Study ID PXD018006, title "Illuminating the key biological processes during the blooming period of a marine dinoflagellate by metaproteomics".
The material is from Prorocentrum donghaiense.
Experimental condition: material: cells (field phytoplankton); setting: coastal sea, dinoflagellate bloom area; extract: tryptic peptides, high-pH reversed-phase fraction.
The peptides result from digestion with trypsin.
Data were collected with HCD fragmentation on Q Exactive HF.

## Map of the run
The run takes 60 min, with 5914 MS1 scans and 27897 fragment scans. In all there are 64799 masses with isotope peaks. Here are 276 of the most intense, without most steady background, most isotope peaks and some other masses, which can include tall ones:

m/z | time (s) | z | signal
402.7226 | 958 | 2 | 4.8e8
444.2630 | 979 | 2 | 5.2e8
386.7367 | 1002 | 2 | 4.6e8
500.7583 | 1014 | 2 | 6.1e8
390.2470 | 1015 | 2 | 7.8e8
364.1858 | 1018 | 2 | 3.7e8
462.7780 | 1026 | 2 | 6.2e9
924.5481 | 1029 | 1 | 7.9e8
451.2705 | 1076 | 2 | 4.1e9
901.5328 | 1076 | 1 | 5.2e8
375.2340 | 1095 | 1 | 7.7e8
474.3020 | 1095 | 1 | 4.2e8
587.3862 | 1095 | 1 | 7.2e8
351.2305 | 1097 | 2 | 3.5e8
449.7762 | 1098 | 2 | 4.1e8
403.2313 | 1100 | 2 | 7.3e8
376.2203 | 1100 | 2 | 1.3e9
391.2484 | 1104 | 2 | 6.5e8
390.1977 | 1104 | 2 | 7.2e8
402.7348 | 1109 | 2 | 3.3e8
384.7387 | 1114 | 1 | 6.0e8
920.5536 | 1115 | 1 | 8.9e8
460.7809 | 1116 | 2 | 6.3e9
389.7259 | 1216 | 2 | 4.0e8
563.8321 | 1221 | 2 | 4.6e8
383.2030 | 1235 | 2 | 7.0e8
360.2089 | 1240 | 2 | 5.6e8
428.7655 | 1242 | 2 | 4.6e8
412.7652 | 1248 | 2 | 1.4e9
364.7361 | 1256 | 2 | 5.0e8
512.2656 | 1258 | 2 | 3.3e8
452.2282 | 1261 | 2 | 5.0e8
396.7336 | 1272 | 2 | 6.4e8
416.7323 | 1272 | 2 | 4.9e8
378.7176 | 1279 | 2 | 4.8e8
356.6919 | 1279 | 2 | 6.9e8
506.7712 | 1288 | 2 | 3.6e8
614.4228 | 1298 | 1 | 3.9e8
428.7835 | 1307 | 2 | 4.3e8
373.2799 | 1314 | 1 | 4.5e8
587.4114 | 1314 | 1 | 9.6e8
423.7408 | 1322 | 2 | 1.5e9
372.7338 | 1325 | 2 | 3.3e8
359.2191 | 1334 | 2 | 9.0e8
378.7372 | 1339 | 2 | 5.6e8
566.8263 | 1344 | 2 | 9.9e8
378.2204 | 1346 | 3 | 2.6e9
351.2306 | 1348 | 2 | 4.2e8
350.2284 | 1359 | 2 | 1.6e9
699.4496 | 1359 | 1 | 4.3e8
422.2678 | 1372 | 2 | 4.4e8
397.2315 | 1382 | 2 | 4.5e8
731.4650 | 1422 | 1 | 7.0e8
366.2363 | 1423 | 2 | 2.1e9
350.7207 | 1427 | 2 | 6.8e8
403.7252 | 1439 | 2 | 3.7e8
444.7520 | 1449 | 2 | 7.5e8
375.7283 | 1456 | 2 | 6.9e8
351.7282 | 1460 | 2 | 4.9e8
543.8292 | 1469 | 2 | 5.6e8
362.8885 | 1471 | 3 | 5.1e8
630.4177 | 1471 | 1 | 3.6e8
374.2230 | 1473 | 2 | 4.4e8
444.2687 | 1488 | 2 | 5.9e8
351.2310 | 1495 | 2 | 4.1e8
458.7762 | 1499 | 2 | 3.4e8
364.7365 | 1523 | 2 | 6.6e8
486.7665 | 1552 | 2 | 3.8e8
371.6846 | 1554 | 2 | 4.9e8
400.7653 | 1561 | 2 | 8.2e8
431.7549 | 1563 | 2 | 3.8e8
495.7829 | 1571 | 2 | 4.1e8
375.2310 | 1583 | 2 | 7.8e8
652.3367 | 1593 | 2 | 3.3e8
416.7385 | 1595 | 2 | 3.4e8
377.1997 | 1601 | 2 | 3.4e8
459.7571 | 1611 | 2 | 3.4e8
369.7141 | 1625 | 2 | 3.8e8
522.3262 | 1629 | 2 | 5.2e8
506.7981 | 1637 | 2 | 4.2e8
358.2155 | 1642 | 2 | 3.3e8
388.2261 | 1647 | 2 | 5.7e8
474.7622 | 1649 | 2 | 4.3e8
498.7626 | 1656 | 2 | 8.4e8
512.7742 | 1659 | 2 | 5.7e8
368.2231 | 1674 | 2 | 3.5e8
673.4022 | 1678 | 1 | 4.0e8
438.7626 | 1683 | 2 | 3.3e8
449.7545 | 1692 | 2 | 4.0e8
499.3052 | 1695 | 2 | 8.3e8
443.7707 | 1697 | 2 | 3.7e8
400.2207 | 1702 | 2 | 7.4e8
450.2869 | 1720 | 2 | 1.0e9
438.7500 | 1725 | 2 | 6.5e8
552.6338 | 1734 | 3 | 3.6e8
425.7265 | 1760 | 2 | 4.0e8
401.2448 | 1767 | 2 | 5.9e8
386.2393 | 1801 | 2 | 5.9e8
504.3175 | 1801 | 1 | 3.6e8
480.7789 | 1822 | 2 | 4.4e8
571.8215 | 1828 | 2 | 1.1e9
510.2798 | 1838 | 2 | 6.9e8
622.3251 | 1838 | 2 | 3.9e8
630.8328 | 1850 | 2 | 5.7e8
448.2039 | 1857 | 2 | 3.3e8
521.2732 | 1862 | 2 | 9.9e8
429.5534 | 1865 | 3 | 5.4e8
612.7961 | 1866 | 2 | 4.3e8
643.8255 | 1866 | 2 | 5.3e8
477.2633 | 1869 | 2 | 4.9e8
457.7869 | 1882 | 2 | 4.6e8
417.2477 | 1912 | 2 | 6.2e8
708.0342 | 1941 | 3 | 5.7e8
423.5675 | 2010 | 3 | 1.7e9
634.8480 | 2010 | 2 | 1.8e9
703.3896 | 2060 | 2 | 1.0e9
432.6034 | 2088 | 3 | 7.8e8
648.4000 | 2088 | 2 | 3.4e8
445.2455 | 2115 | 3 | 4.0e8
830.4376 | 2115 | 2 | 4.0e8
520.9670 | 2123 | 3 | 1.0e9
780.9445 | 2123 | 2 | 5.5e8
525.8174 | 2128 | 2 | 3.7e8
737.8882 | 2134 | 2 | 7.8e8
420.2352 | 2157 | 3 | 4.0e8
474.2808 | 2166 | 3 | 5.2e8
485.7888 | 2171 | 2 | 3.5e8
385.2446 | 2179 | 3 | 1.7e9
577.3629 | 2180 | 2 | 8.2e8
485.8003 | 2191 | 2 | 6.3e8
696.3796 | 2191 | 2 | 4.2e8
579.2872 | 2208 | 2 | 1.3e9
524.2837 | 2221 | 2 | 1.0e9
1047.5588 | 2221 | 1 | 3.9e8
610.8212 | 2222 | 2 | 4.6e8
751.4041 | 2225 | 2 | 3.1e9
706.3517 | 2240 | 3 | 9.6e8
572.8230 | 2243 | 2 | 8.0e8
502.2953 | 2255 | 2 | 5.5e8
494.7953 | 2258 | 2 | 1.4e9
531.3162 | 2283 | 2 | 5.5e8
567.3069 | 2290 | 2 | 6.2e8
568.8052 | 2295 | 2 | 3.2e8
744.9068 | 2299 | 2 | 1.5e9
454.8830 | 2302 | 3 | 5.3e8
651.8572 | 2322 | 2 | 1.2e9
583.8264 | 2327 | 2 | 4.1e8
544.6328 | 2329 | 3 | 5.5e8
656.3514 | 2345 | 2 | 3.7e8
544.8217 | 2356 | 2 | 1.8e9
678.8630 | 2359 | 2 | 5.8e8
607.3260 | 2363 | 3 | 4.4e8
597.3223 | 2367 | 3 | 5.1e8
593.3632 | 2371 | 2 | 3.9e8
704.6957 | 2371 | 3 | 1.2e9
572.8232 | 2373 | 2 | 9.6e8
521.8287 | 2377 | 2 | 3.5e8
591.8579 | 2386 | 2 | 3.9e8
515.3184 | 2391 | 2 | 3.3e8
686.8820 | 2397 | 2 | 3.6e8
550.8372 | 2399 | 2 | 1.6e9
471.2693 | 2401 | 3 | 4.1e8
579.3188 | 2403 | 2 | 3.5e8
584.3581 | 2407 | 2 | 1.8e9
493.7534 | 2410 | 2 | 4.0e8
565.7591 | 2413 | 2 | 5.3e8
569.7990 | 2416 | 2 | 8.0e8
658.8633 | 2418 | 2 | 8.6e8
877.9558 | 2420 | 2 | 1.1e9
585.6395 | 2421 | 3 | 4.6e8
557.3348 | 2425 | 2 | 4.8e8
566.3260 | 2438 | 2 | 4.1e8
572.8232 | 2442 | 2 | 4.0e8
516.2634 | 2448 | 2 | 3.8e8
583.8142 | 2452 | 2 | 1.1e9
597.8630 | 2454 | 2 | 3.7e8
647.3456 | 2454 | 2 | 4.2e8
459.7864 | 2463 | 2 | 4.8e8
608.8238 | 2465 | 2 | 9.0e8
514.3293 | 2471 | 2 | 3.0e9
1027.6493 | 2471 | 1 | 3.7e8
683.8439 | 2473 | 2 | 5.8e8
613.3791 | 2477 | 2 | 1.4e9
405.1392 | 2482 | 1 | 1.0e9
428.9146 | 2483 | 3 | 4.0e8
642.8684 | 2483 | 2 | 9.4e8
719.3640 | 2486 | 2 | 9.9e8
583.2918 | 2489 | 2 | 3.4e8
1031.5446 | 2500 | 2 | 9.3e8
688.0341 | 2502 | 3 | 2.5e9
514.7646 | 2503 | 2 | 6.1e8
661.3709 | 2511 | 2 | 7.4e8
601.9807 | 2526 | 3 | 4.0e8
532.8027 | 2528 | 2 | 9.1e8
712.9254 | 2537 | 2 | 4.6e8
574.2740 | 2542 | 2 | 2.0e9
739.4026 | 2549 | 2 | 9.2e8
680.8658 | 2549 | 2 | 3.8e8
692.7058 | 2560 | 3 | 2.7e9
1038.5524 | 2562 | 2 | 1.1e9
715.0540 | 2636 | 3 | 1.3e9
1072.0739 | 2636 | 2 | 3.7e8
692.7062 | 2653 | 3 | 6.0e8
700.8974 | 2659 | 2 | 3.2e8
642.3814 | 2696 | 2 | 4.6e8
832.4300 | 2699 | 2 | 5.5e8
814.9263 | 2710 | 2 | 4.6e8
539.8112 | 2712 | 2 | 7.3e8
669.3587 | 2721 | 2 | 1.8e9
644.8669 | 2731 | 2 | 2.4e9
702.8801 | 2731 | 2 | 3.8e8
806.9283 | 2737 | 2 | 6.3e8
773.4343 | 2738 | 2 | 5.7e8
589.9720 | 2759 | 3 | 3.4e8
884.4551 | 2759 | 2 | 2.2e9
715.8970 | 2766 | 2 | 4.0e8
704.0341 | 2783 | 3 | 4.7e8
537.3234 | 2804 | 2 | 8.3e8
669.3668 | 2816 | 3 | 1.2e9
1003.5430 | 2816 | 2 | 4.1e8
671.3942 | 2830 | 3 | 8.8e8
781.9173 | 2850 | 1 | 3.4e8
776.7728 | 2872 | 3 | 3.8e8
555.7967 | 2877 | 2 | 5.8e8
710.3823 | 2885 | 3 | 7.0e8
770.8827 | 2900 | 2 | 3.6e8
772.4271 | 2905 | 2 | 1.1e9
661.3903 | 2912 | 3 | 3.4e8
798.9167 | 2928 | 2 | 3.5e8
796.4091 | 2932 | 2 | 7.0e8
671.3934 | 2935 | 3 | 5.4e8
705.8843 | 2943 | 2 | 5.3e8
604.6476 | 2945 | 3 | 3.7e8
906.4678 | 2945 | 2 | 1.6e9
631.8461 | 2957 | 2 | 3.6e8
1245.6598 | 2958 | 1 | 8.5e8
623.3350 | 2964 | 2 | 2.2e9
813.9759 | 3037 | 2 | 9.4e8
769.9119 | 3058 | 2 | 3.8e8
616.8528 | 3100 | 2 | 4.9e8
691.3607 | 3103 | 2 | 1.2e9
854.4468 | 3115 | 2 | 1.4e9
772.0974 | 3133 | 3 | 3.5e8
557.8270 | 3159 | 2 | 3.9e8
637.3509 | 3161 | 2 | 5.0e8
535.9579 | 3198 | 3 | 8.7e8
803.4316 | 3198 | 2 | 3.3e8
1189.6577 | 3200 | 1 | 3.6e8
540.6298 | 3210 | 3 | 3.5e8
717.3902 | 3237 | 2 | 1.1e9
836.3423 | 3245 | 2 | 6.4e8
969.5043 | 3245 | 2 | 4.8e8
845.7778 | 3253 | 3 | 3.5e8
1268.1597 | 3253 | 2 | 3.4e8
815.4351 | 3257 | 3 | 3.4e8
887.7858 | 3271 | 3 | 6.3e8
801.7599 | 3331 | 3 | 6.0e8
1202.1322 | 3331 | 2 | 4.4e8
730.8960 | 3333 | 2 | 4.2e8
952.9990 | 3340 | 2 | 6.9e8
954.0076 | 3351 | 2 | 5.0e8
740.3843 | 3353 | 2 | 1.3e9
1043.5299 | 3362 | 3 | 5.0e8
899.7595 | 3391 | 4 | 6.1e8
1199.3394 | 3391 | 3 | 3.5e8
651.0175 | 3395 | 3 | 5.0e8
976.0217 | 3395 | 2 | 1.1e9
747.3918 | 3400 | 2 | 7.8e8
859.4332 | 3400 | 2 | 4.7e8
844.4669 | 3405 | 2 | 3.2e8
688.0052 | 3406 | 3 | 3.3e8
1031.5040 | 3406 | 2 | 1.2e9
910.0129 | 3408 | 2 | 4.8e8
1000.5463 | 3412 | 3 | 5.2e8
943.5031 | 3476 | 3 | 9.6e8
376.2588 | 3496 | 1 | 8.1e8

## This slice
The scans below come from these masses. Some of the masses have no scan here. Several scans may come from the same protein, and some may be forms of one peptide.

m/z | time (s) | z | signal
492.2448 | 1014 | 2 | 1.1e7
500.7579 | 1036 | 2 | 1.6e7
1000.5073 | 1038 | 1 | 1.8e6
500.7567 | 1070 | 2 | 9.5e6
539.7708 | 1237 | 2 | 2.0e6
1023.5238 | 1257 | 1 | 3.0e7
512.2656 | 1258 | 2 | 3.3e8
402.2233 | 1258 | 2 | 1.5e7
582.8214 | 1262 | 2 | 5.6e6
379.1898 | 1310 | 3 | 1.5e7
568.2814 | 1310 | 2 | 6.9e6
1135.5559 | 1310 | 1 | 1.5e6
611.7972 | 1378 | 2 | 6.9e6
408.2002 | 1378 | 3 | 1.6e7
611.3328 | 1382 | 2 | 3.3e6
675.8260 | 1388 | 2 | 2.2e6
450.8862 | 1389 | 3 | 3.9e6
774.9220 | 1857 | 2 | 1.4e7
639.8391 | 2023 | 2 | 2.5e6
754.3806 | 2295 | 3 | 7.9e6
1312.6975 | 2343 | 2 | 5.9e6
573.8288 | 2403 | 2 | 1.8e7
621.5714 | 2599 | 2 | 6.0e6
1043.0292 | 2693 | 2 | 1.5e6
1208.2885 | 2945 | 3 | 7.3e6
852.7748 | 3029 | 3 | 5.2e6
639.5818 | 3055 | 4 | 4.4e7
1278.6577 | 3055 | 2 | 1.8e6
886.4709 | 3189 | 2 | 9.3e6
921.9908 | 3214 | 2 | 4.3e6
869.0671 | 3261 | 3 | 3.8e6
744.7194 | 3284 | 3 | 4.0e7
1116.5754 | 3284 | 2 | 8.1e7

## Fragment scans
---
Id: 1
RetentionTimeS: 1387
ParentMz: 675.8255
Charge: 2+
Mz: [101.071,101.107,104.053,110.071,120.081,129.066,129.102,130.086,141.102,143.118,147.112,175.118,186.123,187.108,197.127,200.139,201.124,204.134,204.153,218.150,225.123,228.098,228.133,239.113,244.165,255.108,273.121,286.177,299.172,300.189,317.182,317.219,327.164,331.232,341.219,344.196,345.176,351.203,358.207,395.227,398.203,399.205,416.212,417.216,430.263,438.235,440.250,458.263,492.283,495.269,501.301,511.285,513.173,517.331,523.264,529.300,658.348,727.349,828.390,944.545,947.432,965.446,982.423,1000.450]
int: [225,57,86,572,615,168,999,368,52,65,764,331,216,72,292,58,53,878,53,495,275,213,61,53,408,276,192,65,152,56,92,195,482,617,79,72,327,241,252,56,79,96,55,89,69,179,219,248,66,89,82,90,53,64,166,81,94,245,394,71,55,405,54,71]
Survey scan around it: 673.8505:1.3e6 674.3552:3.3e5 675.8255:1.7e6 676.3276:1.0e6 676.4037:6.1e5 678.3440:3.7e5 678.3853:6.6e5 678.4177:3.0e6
Shortlist:
  GASGIHTGTMSFGK, very high
Assignments: 147.11 [y1 +K]; 204.13 [y2 +G]; 351.20 [y3 +F]; 438.24 [y4 +S]; 727.35 [y7 +GTM]; 828.39 [y8 +T]; 965.45 [y9 +H]; 129.07 [b2 +GA]; 273.12 [b4 +SG]; 523.26 [b6 +IH]; 1000.45 [b11]; 129.10 [y1-18]; 130.09 [y1-17]; 186.12 [y2-18]; 187.11 [y2-17]; 947.43 [y9-18]; 255.11 [b4-18]; 101.07 [a2]; 495.27 [a6]; 239.11 [int HT]; 101.11 [immonium K]; 104.05 [immonium M]; 110.07 [immonium H]; 120.08 [immonium F]

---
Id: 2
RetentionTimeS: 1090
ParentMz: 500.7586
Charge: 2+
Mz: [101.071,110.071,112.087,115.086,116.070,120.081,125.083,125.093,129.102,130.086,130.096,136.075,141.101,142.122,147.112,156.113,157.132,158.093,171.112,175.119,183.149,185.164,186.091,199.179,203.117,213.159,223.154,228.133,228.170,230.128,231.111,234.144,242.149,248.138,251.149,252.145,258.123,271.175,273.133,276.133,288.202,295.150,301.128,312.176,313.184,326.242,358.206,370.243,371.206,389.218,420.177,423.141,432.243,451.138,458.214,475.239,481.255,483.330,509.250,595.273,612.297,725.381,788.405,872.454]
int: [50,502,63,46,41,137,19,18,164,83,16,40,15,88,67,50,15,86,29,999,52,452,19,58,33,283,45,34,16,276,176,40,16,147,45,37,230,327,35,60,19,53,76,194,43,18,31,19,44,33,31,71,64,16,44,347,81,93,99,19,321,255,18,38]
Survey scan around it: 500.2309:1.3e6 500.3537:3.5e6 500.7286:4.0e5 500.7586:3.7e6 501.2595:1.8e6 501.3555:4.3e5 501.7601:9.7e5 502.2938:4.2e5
Shortlist:
  QFLHYHR, very high
Assignments: 175.12 [y1 +R]; 312.18 [y2 +H]; 475.24 [y3 +Y]; 612.30 [y4 +H]; 725.38 [y5 +L]; 872.45 [y6 +F]; 276.13 [b2 +QF]; 389.22 [b3 +L]; 158.09 [y1-17]; 295.15 [y2-17]; 458.21 [y3-17]; 595.27 [y4-17]; 258.12 [b2-18]; 371.21 [b3-18]; 509.25 [b4-17]; 101.07 [a1]; 248.14 [a2]; 223.15 [int LH-28]; 251.15 [int LH]; 273.13 [int HY-28]; 301.13 [int HY]; 110.07 [immonium H]; 112.09 [immonium R-17]; 120.08 [immonium F]; 136.08 [immonium Y]

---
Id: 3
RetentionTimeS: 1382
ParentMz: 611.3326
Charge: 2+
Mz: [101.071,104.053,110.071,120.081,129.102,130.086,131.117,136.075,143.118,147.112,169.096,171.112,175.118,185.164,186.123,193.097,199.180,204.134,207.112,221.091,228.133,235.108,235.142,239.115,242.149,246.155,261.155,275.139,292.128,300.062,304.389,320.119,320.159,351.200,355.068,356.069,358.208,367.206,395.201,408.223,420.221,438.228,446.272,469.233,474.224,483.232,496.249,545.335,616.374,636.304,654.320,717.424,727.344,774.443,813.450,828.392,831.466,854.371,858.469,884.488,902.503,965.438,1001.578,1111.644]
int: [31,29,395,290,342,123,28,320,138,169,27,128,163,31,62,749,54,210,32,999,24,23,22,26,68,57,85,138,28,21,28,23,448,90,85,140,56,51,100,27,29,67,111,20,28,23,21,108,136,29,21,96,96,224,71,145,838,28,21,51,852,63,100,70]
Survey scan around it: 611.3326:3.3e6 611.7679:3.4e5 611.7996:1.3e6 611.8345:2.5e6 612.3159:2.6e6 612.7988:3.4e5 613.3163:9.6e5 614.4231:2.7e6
Shortlist:
  GYVAGGTAVTVAR, very high
Assignments: 175.12 [y1 +R]; 246.16 [y2 +A]; 446.27 [y4 +TV]; 545.34 [y5 +V]; 616.37 [y6 +A]; 717.42 [y7 +T]; 774.44 [y8 +G]; 831.47 [y9 +G]; 902.50 [y10 +A]; 1001.58 [y11 +V]; 221.09 [b2 +GY]; 320.16 [b3 +V]; 813.45 [y9-18]; 884.49 [y10-18]; 193.10 [a2]; 143.12 [int VA-28]; 171.11 [int VA]; 228.13 [int VAG]; 136.08 [immonium Y]

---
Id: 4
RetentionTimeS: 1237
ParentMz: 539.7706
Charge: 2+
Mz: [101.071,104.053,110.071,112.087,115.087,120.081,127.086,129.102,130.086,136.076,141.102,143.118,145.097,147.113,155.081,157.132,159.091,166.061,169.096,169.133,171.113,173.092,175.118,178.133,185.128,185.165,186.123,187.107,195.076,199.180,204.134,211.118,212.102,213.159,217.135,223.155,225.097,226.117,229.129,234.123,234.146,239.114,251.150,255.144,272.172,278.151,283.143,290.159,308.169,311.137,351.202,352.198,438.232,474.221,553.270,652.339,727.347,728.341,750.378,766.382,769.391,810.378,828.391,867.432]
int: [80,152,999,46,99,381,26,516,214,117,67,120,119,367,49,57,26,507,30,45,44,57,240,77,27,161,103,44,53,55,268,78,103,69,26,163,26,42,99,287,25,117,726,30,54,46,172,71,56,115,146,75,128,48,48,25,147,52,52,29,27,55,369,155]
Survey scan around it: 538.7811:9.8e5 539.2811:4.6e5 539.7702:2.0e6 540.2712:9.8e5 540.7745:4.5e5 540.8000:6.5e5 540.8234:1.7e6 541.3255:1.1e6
Relative to scan 1, the neutral mass is about 272.11 Da lighter. Shared peaks include scan 1's y1, y2, y3, y4, y7 and y8. Moved by the same mass: scan 1's b6 to 251.15 (b2 here), b11 to 728.34 (b7 here).
Shortlist:
  IHTGTMSFGK, very high
Assignments: 147.11 [y1 +K]; 204.13 [y2 +G]; 351.20 [y3 +F]; 438.23 [y4 +S]; 727.35 [y7 +GTM]; 828.39 [y8 +T]; 251.15 [b2 +IH]; 352.20 [b3 +T]; 728.34 [b7]; 129.10 [y1-18]; 130.09 [y1-17]; 186.12 [y2-18]; 187.11 [y2-17]; 810.38 [y8-18]; 474.22 [y9-18^2+]; 223.16 [a2]; 211.12 [int HT-28]; 239.11 [int HT]; 104.05 [immonium M]; 110.07 [immonium H]; 120.08 [immonium F]

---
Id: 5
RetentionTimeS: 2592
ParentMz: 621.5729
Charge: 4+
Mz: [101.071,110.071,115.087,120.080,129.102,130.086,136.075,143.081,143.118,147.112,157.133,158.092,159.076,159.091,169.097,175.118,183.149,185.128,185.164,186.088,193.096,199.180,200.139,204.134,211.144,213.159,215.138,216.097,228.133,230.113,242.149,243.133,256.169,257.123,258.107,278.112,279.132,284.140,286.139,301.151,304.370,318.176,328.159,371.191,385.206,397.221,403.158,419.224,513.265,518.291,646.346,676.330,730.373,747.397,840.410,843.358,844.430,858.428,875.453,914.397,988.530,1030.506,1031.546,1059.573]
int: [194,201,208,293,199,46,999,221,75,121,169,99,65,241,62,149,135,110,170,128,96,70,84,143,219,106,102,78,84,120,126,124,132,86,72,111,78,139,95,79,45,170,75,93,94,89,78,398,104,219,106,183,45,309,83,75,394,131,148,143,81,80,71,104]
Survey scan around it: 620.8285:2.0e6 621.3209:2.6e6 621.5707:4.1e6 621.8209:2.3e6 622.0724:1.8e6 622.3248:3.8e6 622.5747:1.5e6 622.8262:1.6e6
Shortlist:
  AAIEQYLTGGYN[Deamidated]AAAIKTQVTNGK, high
  AAIEQYLTGGYNAAAIKTQVTNGK picked at isotope +1, very low
Assignments, taking the likeliest candidate: 147.11 [y1 +K]; 204.13 [y2 +G]; 318.18 [y3 +N]; 419.22 [y4 +T]; 518.29 [y5 +V]; 646.35 [y6 +Q]; 747.40 [y7 +T]; 143.08 [b2 +AA]; 385.21 [b4 +IE]; 513.27 [b5 +Q]; 676.33 [b6 +Y]; 129.10 [y1-18]; 130.09 [y1-17]; 301.15 [y3-17]; 730.37 [y7-17]; 115.09 [a2]; 216.10 [int TGG]; 258.11 [int N[Deamidated]AA]; 278.11 [int GGY]; 371.19 [int IEQ]; 101.07 [immonium Q]; 136.08 [immonium Y]

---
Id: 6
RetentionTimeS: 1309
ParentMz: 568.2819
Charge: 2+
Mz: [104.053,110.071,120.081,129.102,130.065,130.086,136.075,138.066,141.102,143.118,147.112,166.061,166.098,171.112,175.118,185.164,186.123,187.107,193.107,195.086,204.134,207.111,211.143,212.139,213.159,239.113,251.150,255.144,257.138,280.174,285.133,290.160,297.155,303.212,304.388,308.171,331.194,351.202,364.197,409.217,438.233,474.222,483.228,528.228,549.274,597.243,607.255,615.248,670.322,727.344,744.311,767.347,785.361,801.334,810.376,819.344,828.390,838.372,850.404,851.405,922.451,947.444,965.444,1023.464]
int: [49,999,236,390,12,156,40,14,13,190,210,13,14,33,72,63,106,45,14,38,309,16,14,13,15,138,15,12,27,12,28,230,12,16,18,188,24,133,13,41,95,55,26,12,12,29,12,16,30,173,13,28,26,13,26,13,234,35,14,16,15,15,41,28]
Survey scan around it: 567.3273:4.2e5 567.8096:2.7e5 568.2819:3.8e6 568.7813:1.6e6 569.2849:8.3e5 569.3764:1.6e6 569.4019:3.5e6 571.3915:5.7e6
Relative to scan 4, this peptide measures about 57.02 Da heavier. The peaks in common include that scan's y1, y2, y3, y4, y7 and y8. Shifted by that mass: scan 4's b2 to 308.17 (b3 here), b3 to 409.22 (b4 here), b7 to 785.36 (b8 here).
Shortlist:
  GIHTGTMSFGK, very high
Assignments: 147.11 [y1 +K]; 204.13 [y2 +G]; 351.20 [y3 +F]; 438.23 [y4 +S]; 670.32 [y6 +TM]; 727.34 [y7 +G]; 828.39 [y8 +T]; 965.44 [y9 +H]; 483.23 [y9^2+]; 171.11 [b2 +GI]; 308.17 [b3 +H]; 409.22 [b4 +T]; 785.36 [b8]; 129.10 [y1-18]; 130.09 [y1-17]; 186.12 [y2-18]; 187.11 [y2-17]; 810.38 [y8-18]; 947.44 [y9-18]; 474.22 [y9-18^2+]; 290.16 [b3-18]; 549.27 [b6-18]; 767.35 [b8-18]; 143.12 [a2]; 280.17 [a3]; 239.11 [int HT]; 251.15 [int IH]; 104.05 [immonium M]; 110.07 [immonium H]; 120.08 [immonium F]

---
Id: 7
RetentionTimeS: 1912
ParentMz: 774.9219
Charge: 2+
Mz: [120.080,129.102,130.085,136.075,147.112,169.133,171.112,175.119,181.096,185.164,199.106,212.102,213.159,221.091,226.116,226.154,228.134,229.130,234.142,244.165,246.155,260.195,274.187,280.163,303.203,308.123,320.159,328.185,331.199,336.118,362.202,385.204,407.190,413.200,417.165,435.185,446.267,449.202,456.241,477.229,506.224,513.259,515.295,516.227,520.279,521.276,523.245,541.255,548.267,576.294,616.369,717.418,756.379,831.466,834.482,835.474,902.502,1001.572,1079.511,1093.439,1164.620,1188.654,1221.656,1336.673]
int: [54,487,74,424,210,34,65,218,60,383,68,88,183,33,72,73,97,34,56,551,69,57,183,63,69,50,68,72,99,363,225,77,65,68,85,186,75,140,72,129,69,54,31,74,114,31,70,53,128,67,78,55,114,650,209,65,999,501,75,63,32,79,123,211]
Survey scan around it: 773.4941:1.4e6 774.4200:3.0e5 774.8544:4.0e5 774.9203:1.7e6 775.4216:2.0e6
Compared with scan 3, the neutral mass is about 327.18 Da heavier. Shared peaks include that scan's y1, y2, y4, y6, y7, y9, y10 and y11. Shifted by that mass: that scan's b2 to 548.27 (b5 here).
Shortlist:
  LVDGYVAGGTAVTVAR, very high
Assignments: 175.12 [y1 +R]; 246.16 [y2 +A]; 446.27 [y4 +TV]; 616.37 [y6 +AV]; 717.42 [y7 +T]; 831.47 [y9 +GG]; 902.50 [y10 +A]; 1001.57 [y11 +V]; 1164.62 [y12 +Y]; 1221.66 [y13 +G]; 1336.67 [y14 +D]; 213.16 [b2 +LV]; 328.19 [b3 +D]; 385.20 [b4 +G]; 548.27 [b5 +Y]; 229.13 [y2-17]; 185.16 [a2]; 171.11 [int VA]; 221.09 [int GY]; 228.13 [int VAG]; 320.16 [int GYV]; 336.12 [int DGY]; 435.19 [int VDGY]; 136.08 [immonium Y]

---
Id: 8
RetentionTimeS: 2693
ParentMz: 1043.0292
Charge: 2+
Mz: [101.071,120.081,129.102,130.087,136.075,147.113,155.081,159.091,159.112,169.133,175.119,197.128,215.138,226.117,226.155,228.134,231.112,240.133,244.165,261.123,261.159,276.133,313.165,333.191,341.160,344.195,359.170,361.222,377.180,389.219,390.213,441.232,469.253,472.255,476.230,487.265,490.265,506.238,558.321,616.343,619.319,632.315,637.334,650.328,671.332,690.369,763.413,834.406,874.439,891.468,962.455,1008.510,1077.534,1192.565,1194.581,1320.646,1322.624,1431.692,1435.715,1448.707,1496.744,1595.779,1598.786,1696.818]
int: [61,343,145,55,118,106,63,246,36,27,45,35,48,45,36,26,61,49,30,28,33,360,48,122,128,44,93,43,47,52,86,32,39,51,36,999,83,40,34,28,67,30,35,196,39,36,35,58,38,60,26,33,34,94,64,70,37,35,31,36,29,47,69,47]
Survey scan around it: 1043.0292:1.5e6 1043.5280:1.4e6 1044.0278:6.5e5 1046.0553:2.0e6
Shortlist:
  GAFLTFQKDADQIYPGWK, very high
Assignments: 147.11 [y1 +K]; 333.19 [y2 +W]; 390.21 [y3 +G]; 487.27 [y4 +P]; 650.33 [y5 +Y]; 763.41 [y6 +I]; 891.47 [y7 +Q]; 1077.53 [y9 +AD]; 1192.57 [y10 +D]; 1320.65 [y11 +K]; 1448.71 [y12 +Q]; 1595.78 [y13 +F]; 1696.82 [y14 +T]; 276.13 [b3 +GAF]; 389.22 [b4 +L]; 490.27 [b5 +T]; 637.33 [b6 +F]; 1008.51 [b9 +QKD]; 1194.58 [b11 +AD]; 1322.62 [b12 +Q]; 1435.72 [b13 +I]; 1598.79 [b14 +Y]; 129.10 [y1-18]; 130.09 [y1-17]; 469.25 [y4-18]; 874.44 [y7-17]; 1431.69 [y12-17]; 472.26 [b5-18]; 619.32 [b6-18]; 101.07 [a2]; 361.22 [a4]; 155.08 [int PG]; 197.13 [int LT-18]; 215.14 [int LT]; 261.12 [int YP]; 261.16 [int FL]; 341.16 [int PGW]; 359.17 [int TFQ-18]; 377.18 [int TFQ]; 120.08 [immonium F]; 136.08 [immonium Y]; 159.09 [immonium W]

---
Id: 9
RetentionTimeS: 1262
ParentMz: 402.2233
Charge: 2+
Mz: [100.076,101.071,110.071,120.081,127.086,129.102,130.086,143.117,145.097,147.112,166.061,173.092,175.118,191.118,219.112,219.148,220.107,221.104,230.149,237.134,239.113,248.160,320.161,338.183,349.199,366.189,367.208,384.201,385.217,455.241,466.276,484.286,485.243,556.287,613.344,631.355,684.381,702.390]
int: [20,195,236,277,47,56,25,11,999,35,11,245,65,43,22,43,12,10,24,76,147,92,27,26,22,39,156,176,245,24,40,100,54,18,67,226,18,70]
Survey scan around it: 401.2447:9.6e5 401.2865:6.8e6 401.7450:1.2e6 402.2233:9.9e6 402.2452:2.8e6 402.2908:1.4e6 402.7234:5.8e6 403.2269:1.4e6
Shortlist:
  TAFVHTK, very high
Assignments: 147.11 [y1 +K]; 248.16 [y2 +T]; 385.22 [y3 +H]; 484.29 [y4 +V]; 631.36 [y5 +F]; 702.39 [y6 +A]; 173.09 [b2 +TA]; 320.16 [b3 +F]; 556.29 [b5 +VH]; 129.10 [y1-18]; 130.09 [y1-17]; 230.15 [y2-18]; 367.21 [y3-18]; 466.28 [y4-18]; 613.34 [y5-18]; 684.38 [y6-18]; 145.10 [a2]; 191.12 [int AF-28]; 219.11 [int AF]; 221.10 [int HT-18]; 237.13 [int VH]; 239.11 [int HT]; 338.18 [int VHT]; 384.20 [int FVH]; 455.24 [int AFVH]; 110.07 [immonium H]; 120.08 [immonium F]

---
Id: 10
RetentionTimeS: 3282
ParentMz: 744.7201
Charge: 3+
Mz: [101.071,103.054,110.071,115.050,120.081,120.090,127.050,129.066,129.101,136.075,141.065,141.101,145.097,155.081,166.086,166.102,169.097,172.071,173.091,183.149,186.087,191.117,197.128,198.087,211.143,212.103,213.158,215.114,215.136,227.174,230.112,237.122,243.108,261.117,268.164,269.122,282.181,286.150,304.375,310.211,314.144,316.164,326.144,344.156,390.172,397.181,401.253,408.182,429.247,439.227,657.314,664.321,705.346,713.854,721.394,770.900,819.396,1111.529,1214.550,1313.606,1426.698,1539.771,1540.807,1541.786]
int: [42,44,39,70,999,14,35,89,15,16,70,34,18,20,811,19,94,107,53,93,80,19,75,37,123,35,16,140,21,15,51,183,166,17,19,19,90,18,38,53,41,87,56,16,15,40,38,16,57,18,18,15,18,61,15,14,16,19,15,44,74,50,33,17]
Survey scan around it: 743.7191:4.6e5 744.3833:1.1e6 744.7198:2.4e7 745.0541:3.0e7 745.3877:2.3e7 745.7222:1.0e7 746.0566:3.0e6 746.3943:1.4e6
Shortlist:
  LPAFFENLGHSNVILTAGGGAF, high
Assignments: 166.09 [y1 +F]; 237.12 [y2 +A]; 408.18 [y5 +GGG]; 211.14 [b2 +LP]; 282.18 [b3 +A]; 429.25 [b4 +F]; 819.40 [b7 +FEN]; 664.32 [b12^2+]; 1426.70 [b13 +V]; 713.85 [b13^2+]; 1539.77 [b14 +I]; 705.35 [b13-17^2+]; 183.15 [a2]; 401.25 [a4]; 101.07 [int AG-28]; 115.05 [int GG]; 129.07 [int AG]; 141.10 [int PA-28]; 145.10 [int TA-28]; 155.08 [int TA-18]; 169.10 [int PA]; 172.07 [int GGG]; 173.09 [int TA]; 186.09 [int AGG]; 197.13 [int LT-18]; 212.10 [int TAG-18]; 213.16 [int VI]; 215.14 [int LT]; 227.17 [int IL]; 230.11 [int TAG]; 243.11 [int AGGG]; 316.16 [int PAF]; 110.07 [immonium H]; 120.08 [immonium F]

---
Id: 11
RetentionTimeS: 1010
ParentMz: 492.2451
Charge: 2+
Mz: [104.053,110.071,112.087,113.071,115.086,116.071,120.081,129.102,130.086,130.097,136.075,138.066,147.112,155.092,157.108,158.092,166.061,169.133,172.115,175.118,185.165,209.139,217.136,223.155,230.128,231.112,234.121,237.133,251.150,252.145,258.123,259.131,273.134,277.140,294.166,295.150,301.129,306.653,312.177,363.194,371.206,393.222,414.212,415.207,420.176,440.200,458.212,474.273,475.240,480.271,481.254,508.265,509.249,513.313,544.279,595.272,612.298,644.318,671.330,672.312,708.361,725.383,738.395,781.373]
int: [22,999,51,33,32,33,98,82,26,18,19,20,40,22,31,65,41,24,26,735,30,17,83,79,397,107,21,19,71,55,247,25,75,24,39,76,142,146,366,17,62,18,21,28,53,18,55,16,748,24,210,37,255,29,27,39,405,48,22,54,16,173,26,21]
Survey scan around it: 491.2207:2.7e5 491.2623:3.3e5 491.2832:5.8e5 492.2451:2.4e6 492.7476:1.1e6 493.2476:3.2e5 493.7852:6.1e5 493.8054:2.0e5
Relative to scan 2, this peptide measures about 17.03 Da lighter. The peaks in common include that scan's y1, y2, y3, y4 and y5.
Shortlist:
  [Gln->pyro-Glu]-QFLHYHR, very high
Assignments: 175.12 [y1 +R]; 312.18 [y2 +H]; 475.24 [y3 +Y]; 612.30 [y4 +H]; 306.65 [y4^2+]; 725.38 [y5 +L]; 363.19 [y5^2+]; 509.25 [b4]; 672.31 [b5 +Y]; 157.11 [y1-18]; 158.09 [y1-17]; 294.17 [y2-18]; 295.15 [y2-17]; 458.21 [y3-17]; 595.27 [y4-17]; 708.36 [y5-17]; 231.11 [a2]; 481.25 [a4]; 644.32 [a5]; 223.16 [int LH-28]; 251.15 [int LH]; 273.13 [int HY-28]; 301.13 [int HY]; 414.21 [int LHY]; 110.07 [immonium H]; 112.09 [immonium R-17]; 120.08 [immonium F]; 136.08 [immonium Y]

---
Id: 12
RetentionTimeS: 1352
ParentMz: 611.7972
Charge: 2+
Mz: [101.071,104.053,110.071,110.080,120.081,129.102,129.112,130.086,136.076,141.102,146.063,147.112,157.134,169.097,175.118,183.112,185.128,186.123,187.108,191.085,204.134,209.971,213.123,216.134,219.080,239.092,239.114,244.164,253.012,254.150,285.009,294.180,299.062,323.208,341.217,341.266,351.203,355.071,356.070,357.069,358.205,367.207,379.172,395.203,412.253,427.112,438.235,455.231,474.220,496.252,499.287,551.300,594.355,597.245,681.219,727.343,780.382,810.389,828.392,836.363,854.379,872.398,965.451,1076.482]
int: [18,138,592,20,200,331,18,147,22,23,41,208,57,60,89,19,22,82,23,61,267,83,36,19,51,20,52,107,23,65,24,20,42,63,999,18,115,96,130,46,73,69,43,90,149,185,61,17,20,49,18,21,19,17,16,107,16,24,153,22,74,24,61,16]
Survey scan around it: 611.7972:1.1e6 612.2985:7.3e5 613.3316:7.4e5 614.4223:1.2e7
Compared with scan 6, this peptide measures about 87.03 Da heavier. The peaks in common include that scan's y1, y2, y3, y4, y7, y8 and y9. Shifted by that mass: that scan's b3 to 395.20 (b4 here), b4 to 496.25 (b5 here), b8 to 872.40 (b9 here).
Shortlist:
  SGIHTGTMSFGK, very high
Assignments: 147.11 [y1 +K]; 204.13 [y2 +G]; 351.20 [y3 +F]; 438.24 [y4 +S]; 727.34 [y7 +GTM]; 828.39 [y8 +T]; 965.45 [y9 +H]; 395.20 [b4]; 496.25 [b5 +T]; 872.40 [b9]; 1076.48 [b11 +FG]; 129.10 [y1-18]; 130.09 [y1-17]; 186.12 [y2-18]; 187.11 [y2-17]; 810.39 [y8-18]; 474.22 [y9-18^2+]; 854.38 [b9-18]; 367.21 [a4]; 191.09 [int MS-28]; 219.08 [int MS]; 239.11 [int HT]; 104.05 [immonium M]; 110.07 [immonium H]; 120.08 [immonium F]

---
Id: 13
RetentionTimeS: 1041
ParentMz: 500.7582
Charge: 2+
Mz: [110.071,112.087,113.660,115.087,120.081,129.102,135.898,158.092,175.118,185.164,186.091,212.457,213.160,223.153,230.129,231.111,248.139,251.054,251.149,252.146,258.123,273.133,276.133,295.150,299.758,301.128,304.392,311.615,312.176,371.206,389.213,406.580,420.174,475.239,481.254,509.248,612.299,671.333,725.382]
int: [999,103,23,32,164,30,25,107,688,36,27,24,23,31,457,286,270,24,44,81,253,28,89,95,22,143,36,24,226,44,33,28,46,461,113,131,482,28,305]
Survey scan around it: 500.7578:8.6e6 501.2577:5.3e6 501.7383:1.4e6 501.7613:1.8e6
The same precursor as scan 2. Recurring here: that scan's b2, b3, y1, y2, y3, y4 and y5.
Shortlist:
  QFLHYHR, high
Assignments: 175.12 [y1 +R]; 312.18 [y2 +H]; 475.24 [y3 +Y]; 612.30 [y4 +H]; 725.38 [y5 +L]; 276.13 [b2 +QF]; 389.21 [b3 +L]; 158.09 [y1-17]; 295.15 [y2-17]; 258.12 [b2-18]; 371.21 [b3-18]; 509.25 [b4-17]; 671.33 [b5-18]; 248.14 [a2]; 223.15 [int LH-28]; 251.15 [int LH]; 273.13 [int HY-28]; 301.13 [int HY]; 110.07 [immonium H]; 112.09 [immonium R-17]; 120.08 [immonium F]

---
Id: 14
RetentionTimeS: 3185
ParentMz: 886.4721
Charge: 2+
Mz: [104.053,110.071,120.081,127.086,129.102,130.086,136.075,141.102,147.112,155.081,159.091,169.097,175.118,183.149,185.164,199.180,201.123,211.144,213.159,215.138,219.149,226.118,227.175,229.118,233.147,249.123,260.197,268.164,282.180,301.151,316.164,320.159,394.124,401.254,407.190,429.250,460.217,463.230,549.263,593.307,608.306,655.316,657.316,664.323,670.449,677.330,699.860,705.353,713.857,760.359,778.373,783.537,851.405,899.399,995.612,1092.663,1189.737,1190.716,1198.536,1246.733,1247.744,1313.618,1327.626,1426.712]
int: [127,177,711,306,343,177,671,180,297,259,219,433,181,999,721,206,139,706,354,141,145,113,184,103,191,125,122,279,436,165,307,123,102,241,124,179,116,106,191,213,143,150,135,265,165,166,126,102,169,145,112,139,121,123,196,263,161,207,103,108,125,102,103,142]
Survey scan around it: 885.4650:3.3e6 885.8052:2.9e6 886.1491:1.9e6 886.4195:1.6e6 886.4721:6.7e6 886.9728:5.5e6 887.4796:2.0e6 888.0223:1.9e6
Against scan 10, this peptide measures about 460.21 Da lighter. Shared peaks include that scan's b2, b3, b4, b12^2+, b13 and b13^2+.
Shortlist:
  LPAFFENLGHSNVILT, moderate
Assignments: 233.15 [y2 +LT]; 211.14 [b2 +LP]; 282.18 [b3 +A]; 429.25 [b4 +F]; 705.35 [b6 +FE]; 1327.63 [b12]; 664.32 [b12^2+]; 1426.71 [b13 +V]; 713.86 [b13^2+]; 215.14 [y2-18]; 655.32 [b12-18^2+]; 183.15 [a2]; 401.25 [a4]; 301.15 [int SNV]; 316.16 [int PAF]; 463.23 [int PAFF]; 110.07 [immonium H]; 120.08 [immonium F]

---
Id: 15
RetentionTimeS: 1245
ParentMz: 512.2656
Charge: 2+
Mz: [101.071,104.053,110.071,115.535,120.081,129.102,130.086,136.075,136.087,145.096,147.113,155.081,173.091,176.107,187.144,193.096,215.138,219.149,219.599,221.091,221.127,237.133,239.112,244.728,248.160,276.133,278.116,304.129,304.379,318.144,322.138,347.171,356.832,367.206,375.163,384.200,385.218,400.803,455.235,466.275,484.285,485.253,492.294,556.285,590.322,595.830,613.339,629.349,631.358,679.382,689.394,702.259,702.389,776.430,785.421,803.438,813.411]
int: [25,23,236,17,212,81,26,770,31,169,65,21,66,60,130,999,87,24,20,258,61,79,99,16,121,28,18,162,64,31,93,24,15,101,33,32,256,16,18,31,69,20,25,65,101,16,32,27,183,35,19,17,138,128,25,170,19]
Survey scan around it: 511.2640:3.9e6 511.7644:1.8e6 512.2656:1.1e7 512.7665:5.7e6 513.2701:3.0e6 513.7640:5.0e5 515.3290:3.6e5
Against scan 9, this peptide measures about 220.08 Da heavier. The two peak together, so the shorter may have broken off the longer in the ion source. Shared peaks include scan 9's y1, y2, y3, y4, y5 and y6.
Shortlist:
  GYTAFVHTK, very high
Assignments: 147.11 [y1 +K]; 248.16 [y2 +T]; 385.22 [y3 +H]; 484.29 [y4 +V]; 631.36 [y5 +F]; 702.39 [y6 +A]; 803.44 [y7 +T]; 221.09 [b2 +GY]; 322.14 [b3 +T]; 129.10 [y1-18]; 130.09 [y1-17]; 367.21 [y3-18]; 466.28 [y4-18]; 613.34 [y5-18]; 785.42 [y7-18]; 304.13 [b3-18]; 375.16 [b4-18]; 193.10 [a2]; 145.10 [int TA-28]; 155.08 [int TA-18]; 173.09 [int TA]; 237.13 [int VH]; 239.11 [int HT]; 384.20 [int FVH]; 110.07 [immonium H]; 120.08 [immonium F]; 136.08 [immonium Y]

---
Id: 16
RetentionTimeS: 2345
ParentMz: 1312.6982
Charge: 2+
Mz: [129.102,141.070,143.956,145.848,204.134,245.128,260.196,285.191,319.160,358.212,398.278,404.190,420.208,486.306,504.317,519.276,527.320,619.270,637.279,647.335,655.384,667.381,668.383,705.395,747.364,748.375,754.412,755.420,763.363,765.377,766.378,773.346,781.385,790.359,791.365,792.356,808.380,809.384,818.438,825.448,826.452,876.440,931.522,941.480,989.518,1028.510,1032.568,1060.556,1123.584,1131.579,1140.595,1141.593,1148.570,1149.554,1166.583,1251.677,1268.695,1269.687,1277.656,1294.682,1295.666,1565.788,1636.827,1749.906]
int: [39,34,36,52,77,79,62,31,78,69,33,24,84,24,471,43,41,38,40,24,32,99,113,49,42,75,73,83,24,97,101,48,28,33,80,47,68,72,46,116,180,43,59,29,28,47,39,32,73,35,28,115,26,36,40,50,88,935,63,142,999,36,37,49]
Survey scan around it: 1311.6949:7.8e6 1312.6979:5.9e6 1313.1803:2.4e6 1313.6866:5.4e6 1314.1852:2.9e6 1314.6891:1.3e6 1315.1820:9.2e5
Shortlist:
  K[Methyl]AAIEQYLTGGYNAAAIKTQVTNGK, very low
Assignments: 204.13 [y2 +GK]; 285.19 [b3 +K[Methyl]AA]; 398.28 [b4 +I]; 527.32 [b5 +E]; 818.44 [b7 +QY]; 931.52 [b8 +L]; 1032.57 [b9 +T]; 1565.79 [b15]; 1636.83 [b16 +A]; 1749.91 [b17 +I]; 129.10 [y1-18]

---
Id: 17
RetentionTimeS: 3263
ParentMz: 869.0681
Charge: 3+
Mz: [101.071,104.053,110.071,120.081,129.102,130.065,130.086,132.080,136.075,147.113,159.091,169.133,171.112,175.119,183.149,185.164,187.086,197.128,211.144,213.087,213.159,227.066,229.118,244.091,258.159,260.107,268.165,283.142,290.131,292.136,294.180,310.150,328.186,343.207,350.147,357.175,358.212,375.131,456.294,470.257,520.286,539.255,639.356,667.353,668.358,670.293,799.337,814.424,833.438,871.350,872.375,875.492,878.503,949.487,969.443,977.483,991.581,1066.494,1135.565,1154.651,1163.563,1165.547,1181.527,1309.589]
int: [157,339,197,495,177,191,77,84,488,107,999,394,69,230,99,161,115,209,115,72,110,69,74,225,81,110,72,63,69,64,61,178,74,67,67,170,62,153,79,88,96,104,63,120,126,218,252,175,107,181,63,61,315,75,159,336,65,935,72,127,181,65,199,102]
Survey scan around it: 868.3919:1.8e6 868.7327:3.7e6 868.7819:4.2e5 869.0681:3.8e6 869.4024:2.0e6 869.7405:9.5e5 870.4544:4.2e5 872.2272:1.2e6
Shortlist:
  ATHPLFFYWMQDPVAEM[Oxidation]NAYR picked at isotope +2, very high
Assignments: 175.12 [y1 +R]; 670.29 [y5]; 799.34 [y6 +E]; 969.44 [y8 +VA]; 1066.49 [y9 +P]; 1181.53 [y10 +D]; 1309.59 [y11 +Q]; 310.15 [b3 +ATH]; 520.29 [b5 +PL]; 667.35 [b6 +F]; 814.42 [b7 +F]; 977.48 [b8 +Y]; 1163.56 [b9 +W]; 292.14 [b3-18]; 639.36 [a6]; 949.49 [a8]; 1135.57 [a9]; 169.13 [int PV-28]; 171.11 [int VA]; 183.15 [int PL-28]; 197.13 [int PV]; 211.14 [int PL]; 213.09 [int DP]; 244.09 [int QD]; 260.11 [int MQ]; 268.17 [int PVA]; 350.15 [int YW]; 358.21 [int PLF]; 375.13 [int MQD]; 101.07 [immonium Q]; 104.05 [immonium M]; 110.07 [immonium H]; 120.08 [immonium F]; 136.08 [immonium Y]; 159.09 [immonium W]; 668.36 [b6 M+1]

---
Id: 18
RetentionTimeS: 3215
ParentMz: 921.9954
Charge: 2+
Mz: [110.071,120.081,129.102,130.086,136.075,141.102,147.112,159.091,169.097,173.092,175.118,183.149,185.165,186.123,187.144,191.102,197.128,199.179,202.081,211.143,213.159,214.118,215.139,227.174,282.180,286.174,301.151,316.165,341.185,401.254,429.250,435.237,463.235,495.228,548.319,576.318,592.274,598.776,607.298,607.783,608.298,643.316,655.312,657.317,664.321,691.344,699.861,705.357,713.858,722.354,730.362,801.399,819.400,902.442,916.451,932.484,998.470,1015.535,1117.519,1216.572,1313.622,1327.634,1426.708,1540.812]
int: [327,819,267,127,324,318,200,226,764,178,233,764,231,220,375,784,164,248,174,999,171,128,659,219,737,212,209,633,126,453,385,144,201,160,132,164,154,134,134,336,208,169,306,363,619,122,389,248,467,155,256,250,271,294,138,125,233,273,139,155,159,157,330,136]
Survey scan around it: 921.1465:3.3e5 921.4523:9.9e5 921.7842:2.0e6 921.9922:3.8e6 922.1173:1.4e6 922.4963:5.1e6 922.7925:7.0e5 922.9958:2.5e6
Relative to scan 10, this peptide measures about 389.16 Da lighter. Shared peaks include scan 10's b2, b3, b4, b7, b12^2+, b13 and b13^2+.
Shortlist:
  LPAFFENLGHSNVILTA, very high
Assignments: 191.10 [y2 +TA]; 211.14 [b2 +LP]; 282.18 [b3 +A]; 429.25 [b4 +F]; 576.32 [b5 +F]; 705.36 [b6 +E]; 819.40 [b7 +N]; 932.48 [b8 +L]; 607.30 [b11^2+ +GHS]; 1327.63 [b12 +N]; 664.32 [b12^2+]; 1426.71 [b13 +V]; 713.86 [b13^2+]; 173.09 [y2-18]; 286.17 [y3-18]; 801.40 [b7-18]; 655.31 [b12-18^2+]; 183.15 [a2]; 401.25 [a4]; 548.32 [a5]; 141.10 [int PA-28]; 169.10 [int PA]; 185.17 [int VI-28]; 186.12 [int NV-28]; 187.14 [int LT-28]; 197.13 [int LT-18]; 199.18 [int IL-28]; 202.08 [int SN]; 213.16 [int VI]; 214.12 [int NV]; 215.14 [int LT]; 227.17 [int IL]; 301.15 [int SNV]; 316.17 [int PAF]; 463.24 [int PAFF]; 592.27 [int PAFFE]; 110.07 [immonium H]; 120.08 [immonium F]

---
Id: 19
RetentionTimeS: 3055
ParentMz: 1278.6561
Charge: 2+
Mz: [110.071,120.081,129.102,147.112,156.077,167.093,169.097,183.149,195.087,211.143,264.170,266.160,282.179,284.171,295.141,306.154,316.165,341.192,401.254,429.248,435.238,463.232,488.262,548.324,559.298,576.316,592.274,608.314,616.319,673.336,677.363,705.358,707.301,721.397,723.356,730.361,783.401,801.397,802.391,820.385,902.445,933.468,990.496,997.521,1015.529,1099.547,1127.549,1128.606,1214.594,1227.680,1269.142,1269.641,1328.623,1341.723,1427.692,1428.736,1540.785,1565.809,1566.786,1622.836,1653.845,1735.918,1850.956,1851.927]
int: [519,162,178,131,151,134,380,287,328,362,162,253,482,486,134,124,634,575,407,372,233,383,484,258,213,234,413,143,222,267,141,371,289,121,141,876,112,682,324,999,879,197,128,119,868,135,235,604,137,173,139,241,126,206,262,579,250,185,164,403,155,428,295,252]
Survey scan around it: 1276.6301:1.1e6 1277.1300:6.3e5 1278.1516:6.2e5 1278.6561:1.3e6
Shortlist:
  LPAFFEN[Deamidated]LGHSNVILTAGGGAFGHK picked at isotope +1, high
Assignments: 147.11 [y1 +K]; 284.17 [y2 +H]; 341.19 [y3 +G]; 488.26 [y4 +F]; 559.30 [y5 +A]; 616.32 [y6 +G]; 673.34 [y7 +G]; 730.36 [y8 +G]; 801.40 [y9 +A]; 902.45 [y10 +T]; 1015.53 [y11 +L]; 1128.61 [y12 +I]; 1227.68 [y13 +V]; 1341.72 [y14 +N]; 1565.81 [y16 +HS]; 1622.84 [y17 +G]; 1735.92 [y18 +L]; 1850.96 [y19 +N[Deamidated]]; 211.14 [b2 +LP]; 282.18 [b3 +A]; 429.25 [b4 +F]; 576.32 [b5 +F]; 705.36 [b6 +E]; 820.39 [b7 +N[Deamidated]]; 933.47 [b8 +L]; 990.50 [b9 +G]; 1127.55 [b10 +H]; 1328.62 [b12 +SN]; 1427.69 [b13 +V]; 1540.79 [b14 +I]; 1653.85 [b15 +L]; 129.10 [y1-18]; 266.16 [y2-18]; 997.52 [y11-18]; 264.17 [b3-18]; 1099.55 [b22-17^2+]; 183.15 [a2]; 401.25 [a4]; 548.32 [a5]; 677.36 [a6]; 1269.14 [precursor-18^2+]; 1269.64 [precursor-17^2+]; 167.09 [int GH-28]; 169.10 [int PA]; 195.09 [int GH]; 295.14 [int FF]; 316.17 [int PAF]; 463.23 [int PAFF]; 592.27 [int PAFFE]; 707.30 [int PAFFEN[Deamidated]]; 110.07 [immonium H]; 120.08 [immonium F]

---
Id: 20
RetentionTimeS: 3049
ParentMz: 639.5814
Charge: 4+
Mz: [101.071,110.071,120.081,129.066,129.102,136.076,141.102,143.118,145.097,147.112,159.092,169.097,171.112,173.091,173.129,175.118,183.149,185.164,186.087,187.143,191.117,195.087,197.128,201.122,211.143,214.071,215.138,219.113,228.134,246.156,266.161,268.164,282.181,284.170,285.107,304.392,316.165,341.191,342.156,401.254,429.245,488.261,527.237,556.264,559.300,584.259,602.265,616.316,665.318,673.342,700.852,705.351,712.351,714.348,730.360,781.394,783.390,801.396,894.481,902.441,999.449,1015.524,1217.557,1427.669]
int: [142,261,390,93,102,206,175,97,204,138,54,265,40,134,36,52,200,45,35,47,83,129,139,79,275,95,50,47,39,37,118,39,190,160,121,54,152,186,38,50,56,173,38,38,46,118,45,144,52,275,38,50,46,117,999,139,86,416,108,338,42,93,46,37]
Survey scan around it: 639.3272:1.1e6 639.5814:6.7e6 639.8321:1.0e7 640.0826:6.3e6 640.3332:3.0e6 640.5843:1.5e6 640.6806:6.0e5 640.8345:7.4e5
Against scan 10, the neutral mass is about 323.16 Da heavier. The peaks in common include scan 10's b2, b3 and b4.
Shortlist:
  LPAFFEN[Deamidated]LGHSNVILTAGGGAFGHK, low
  LPAFFENLGHSN[Deamidated]VILTAGGGAFGHK, low
Assignments, taking the likeliest candidate: 147.11 [y1 +K]; 284.17 [y2 +H]; 341.19 [y3 +G]; 488.26 [y4 +F]; 559.30 [y5 +A]; 616.32 [y6 +G]; 673.34 [y7 +G]; 730.36 [y8 +G]; 801.40 [y9 +A]; 902.44 [y10 +T]; 1015.52 [y11 +L]; 211.14 [b2 +LP]; 282.18 [b3 +A]; 429.25 [b4 +F]; 705.35 [b6 +FE]; 1427.67 [b13]; 714.35 [b13^2+]; 129.10 [y1-18]; 266.16 [y2-18]; 183.15 [a2]; 401.25 [a4]; 101.07 [int AG-28]; 129.07 [int AG]; 141.10 [int PA-28]; 143.12 [int LG-28]; 145.10 [int TA-28]; 169.10 [int PA]; 171.11 [int LG]; 173.09 [int TA]; 186.09 [int AGG]; 187.14 [int LT-28]; 191.12 [int AF-28]; 195.09 [int GH]; 197.13 [int LT-18]; 215.14 [int LT]; 219.11 [int AF]; 316.17 [int PAF]; 342.16 [int FGH]; 110.07 [immonium H]; 120.08 [immonium F]

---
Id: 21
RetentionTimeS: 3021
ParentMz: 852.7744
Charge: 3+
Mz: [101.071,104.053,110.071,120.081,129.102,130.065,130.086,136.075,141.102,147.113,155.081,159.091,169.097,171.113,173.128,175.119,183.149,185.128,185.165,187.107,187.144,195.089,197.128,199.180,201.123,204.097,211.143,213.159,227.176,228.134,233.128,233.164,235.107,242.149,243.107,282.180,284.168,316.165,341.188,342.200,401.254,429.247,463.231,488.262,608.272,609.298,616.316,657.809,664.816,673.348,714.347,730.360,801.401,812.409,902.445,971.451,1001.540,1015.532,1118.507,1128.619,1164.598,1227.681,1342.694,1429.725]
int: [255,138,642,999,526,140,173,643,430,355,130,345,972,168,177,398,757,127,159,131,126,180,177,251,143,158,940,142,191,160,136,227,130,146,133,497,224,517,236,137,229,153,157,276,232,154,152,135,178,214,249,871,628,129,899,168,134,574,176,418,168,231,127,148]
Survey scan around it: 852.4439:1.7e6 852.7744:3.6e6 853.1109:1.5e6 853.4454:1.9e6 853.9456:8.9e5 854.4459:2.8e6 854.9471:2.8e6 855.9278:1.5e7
Shortlist:
  LPAFFENLGHSN[Deamidated]VILTAGGGAFGHK picked at isotope +1, high
Assignments: 147.11 [y1 +K]; 284.17 [y2 +H]; 341.19 [y3 +G]; 488.26 [y4 +F]; 616.32 [y6 +GA]; 673.35 [y7 +G]; 730.36 [y8 +G]; 801.40 [y9 +A]; 902.45 [y10 +T]; 1015.53 [y11 +L]; 1128.62 [y12 +I]; 1227.68 [y13 +V]; 1342.69 [y14 +N[Deamidated]]; 1429.73 [y15 +S]; 812.41 [y17^2+ +GH]; 211.14 [b2 +LP]; 282.18 [b3 +A]; 429.25 [b4 +F]; 664.82 [b12^2+]; 714.35 [b13^2+ +V]; 129.10 [y1-18]; 130.09 [y1-17]; 183.15 [a2]; 401.25 [a4]; 141.10 [int PA-28]; 169.10 [int PA]; 171.11 [int LG]; 185.17 [int VI-28]; 195.09 [int GH]; 199.18 [int IL-28]; 213.16 [int VI]; 227.18 [int IL]; 228.13 [int NL]; 243.11 [int AGGG]; 316.17 [int PAF]; 463.23 [int PAFF]; 110.07 [immonium H]; 120.08 [immonium F]

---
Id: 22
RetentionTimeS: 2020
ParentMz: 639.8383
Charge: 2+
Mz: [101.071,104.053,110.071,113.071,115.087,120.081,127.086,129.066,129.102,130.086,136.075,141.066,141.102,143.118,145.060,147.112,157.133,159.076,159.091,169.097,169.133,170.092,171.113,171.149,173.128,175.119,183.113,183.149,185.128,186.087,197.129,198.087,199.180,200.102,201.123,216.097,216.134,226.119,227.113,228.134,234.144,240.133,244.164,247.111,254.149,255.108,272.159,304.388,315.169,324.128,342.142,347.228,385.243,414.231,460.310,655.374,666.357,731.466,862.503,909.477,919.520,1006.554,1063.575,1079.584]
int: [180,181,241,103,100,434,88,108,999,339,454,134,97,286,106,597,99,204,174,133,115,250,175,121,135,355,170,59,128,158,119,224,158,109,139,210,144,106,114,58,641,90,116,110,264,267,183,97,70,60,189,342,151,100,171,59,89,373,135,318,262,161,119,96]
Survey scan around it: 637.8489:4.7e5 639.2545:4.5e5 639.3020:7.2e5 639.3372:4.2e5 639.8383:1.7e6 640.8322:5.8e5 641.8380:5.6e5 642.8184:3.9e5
Shortlist:
  GGTGAGM[Oxidation]GTLLISK, very high
Assignments: 147.11 [y1 +K]; 234.14 [y2 +S]; 347.23 [y3 +I]; 460.31 [y4 +L]; 731.47 [y7 +GTL]; 1006.55 [y10 +AGM[Oxidation]]; 1063.58 [y11 +G]; 216.10 [b3 +GGT]; 129.10 [y1-18]; 130.09 [y1-17]; 216.13 [y2-18]; 198.09 [b3-18]; 255.11 [b4-18]; 186.09 [int GAG]; 254.15 [int GTL-18]; 272.16 [int GTL]; 385.24 [int GTLL]; 104.05 [immonium M]

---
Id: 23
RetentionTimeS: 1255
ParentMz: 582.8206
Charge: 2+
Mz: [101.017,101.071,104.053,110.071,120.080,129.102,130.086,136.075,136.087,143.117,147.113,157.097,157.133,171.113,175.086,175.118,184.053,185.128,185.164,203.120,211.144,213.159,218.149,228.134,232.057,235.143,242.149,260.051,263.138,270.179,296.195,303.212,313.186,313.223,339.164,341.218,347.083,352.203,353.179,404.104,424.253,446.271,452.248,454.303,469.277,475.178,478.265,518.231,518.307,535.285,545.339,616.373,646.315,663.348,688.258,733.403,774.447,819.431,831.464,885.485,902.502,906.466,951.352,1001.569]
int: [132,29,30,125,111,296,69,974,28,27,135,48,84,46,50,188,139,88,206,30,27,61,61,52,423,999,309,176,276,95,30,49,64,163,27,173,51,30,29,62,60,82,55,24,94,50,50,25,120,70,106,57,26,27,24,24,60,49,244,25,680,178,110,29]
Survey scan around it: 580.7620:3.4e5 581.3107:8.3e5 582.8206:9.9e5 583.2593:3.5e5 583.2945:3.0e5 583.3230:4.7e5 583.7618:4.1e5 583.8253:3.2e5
Against scan 3, the neutral mass is about 57.02 Da lighter. Recurring here: that scan's y1, y4, y5, y6, y8, y9, y10 and y11. Shifted by that mass: scan 3's b3 to 263.14 (b2 here).
Shortlist:
  YVAGGTAVTVAR, very high
Assignments: 175.12 [y1 +R]; 446.27 [y4 +TVA]; 545.34 [y5 +V]; 616.37 [y6 +A]; 774.45 [y8 +GT]; 831.46 [y9 +G]; 902.50 [y10 +A]; 1001.57 [y11 +V]; 263.14 [b2 +YV]; 885.49 [y10-17]; 235.14 [a2]; 143.12 [int VA-28]; 171.11 [int VA]; 228.13 [int VAG]; 136.08 [immonium Y]

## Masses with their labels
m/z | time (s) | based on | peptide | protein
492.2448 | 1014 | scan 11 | [Gln->pyro-Glu]-QFLHYHR | rbcL
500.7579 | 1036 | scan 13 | QFLHYHR | rbcL
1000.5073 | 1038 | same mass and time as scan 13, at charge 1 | QFLHYHR | rbcL
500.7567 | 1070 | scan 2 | QFLHYHR | rbcL
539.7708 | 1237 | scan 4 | IHTGTMSFGK | rbcL
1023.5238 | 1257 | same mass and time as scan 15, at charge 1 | GYTAFVHTK | rbcL
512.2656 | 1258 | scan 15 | GYTAFVHTK | rbcL
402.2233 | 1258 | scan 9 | TAFVHTK | rbcL
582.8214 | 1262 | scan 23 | YVAGGTAVTVAR | rbcL
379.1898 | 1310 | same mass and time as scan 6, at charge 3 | GIHTGTMSFGK | rbcL
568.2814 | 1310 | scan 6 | GIHTGTMSFGK | rbcL
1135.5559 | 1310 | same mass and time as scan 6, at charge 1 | GIHTGTMSFGK | rbcL
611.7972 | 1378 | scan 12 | SGIHTGTMSFGK | rbcL
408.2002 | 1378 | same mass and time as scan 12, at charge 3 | SGIHTGTMSFGK | rbcL
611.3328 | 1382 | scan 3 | GYVAGGTAVTVAR | rbcL
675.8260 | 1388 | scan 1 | GASGIHTGTMSFGK | rbcL
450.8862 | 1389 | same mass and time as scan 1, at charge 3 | GASGIHTGTMSFGK | rbcL
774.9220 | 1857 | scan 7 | LVDGYVAGGTAVTVAR | rbcL
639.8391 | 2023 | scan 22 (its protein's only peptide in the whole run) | GGTGAGM[Oxidation]GTLLISK | Tubulin/FtsZ GTPase domain-containing protein (A0ABN9UGE2) (rests on one peptide)
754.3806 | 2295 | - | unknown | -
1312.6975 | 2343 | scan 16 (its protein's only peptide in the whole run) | K[Methyl]AAIEQYLTGGYNAAAIKTQVTNGK (only a guess) | Cytochrome c-553 (A0ABN9VBZ3), if the peptide is right (rests on one peptide)
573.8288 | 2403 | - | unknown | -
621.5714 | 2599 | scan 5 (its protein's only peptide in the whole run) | AAIEQYLTGGYN[Deamidated]AAAIKTQVTNGK | Cytochrome c-553 (A0ABN9VBZ3) (rests on one peptide)
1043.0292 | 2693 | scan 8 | GAFLTFQKDADQIYPGWK | rbcL
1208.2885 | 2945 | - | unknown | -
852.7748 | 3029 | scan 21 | LPAFFENLGHSN[Deamidated]VILTAGGGAFGHK picked at isotope +1 | rbcL
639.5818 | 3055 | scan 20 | LPAFFEN[Deamidated]LGHSNVILTAGGGAFGHK (site uncertain) | rbcL
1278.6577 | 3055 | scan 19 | LPAFFEN[Deamidated]LGHSNVILTAGGGAFGHK picked at isotope +1 | rbcL
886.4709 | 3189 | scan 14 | LPAFFENLGHSNVILT (uncertain) | rbcL, if the peptide is right
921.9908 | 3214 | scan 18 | LPAFFENLGHSNVILTA | rbcL
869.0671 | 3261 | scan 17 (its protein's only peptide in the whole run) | ATHPLFFYWMQDPVAEM[Oxidation]NAYR picked at isotope +2 | Protein S-acyltransferase (A0ABN9SSH9) (rests on one peptide)
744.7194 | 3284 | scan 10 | LPAFFENLGHSNVILTAGGGAF | rbcL
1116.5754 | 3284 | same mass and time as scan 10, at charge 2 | LPAFFENLGHSNVILTAGGGAF | rbcL

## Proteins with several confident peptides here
- Scans 1, 2, 3, 4, 6, 7, 8, 9, 10, 11, 12, 13, 15, 18, 19, 20, 21 and 23: 14 peptides of ribulose-bisphosphate carboxylase (rbcL, U3NHZ5, Prorocentrum donghaiense). These scans cover residues 305-320, 326-332, 346-354, 360-373, 420-444 and 490-507 of its 637 residues. Scan 14 may belong here too.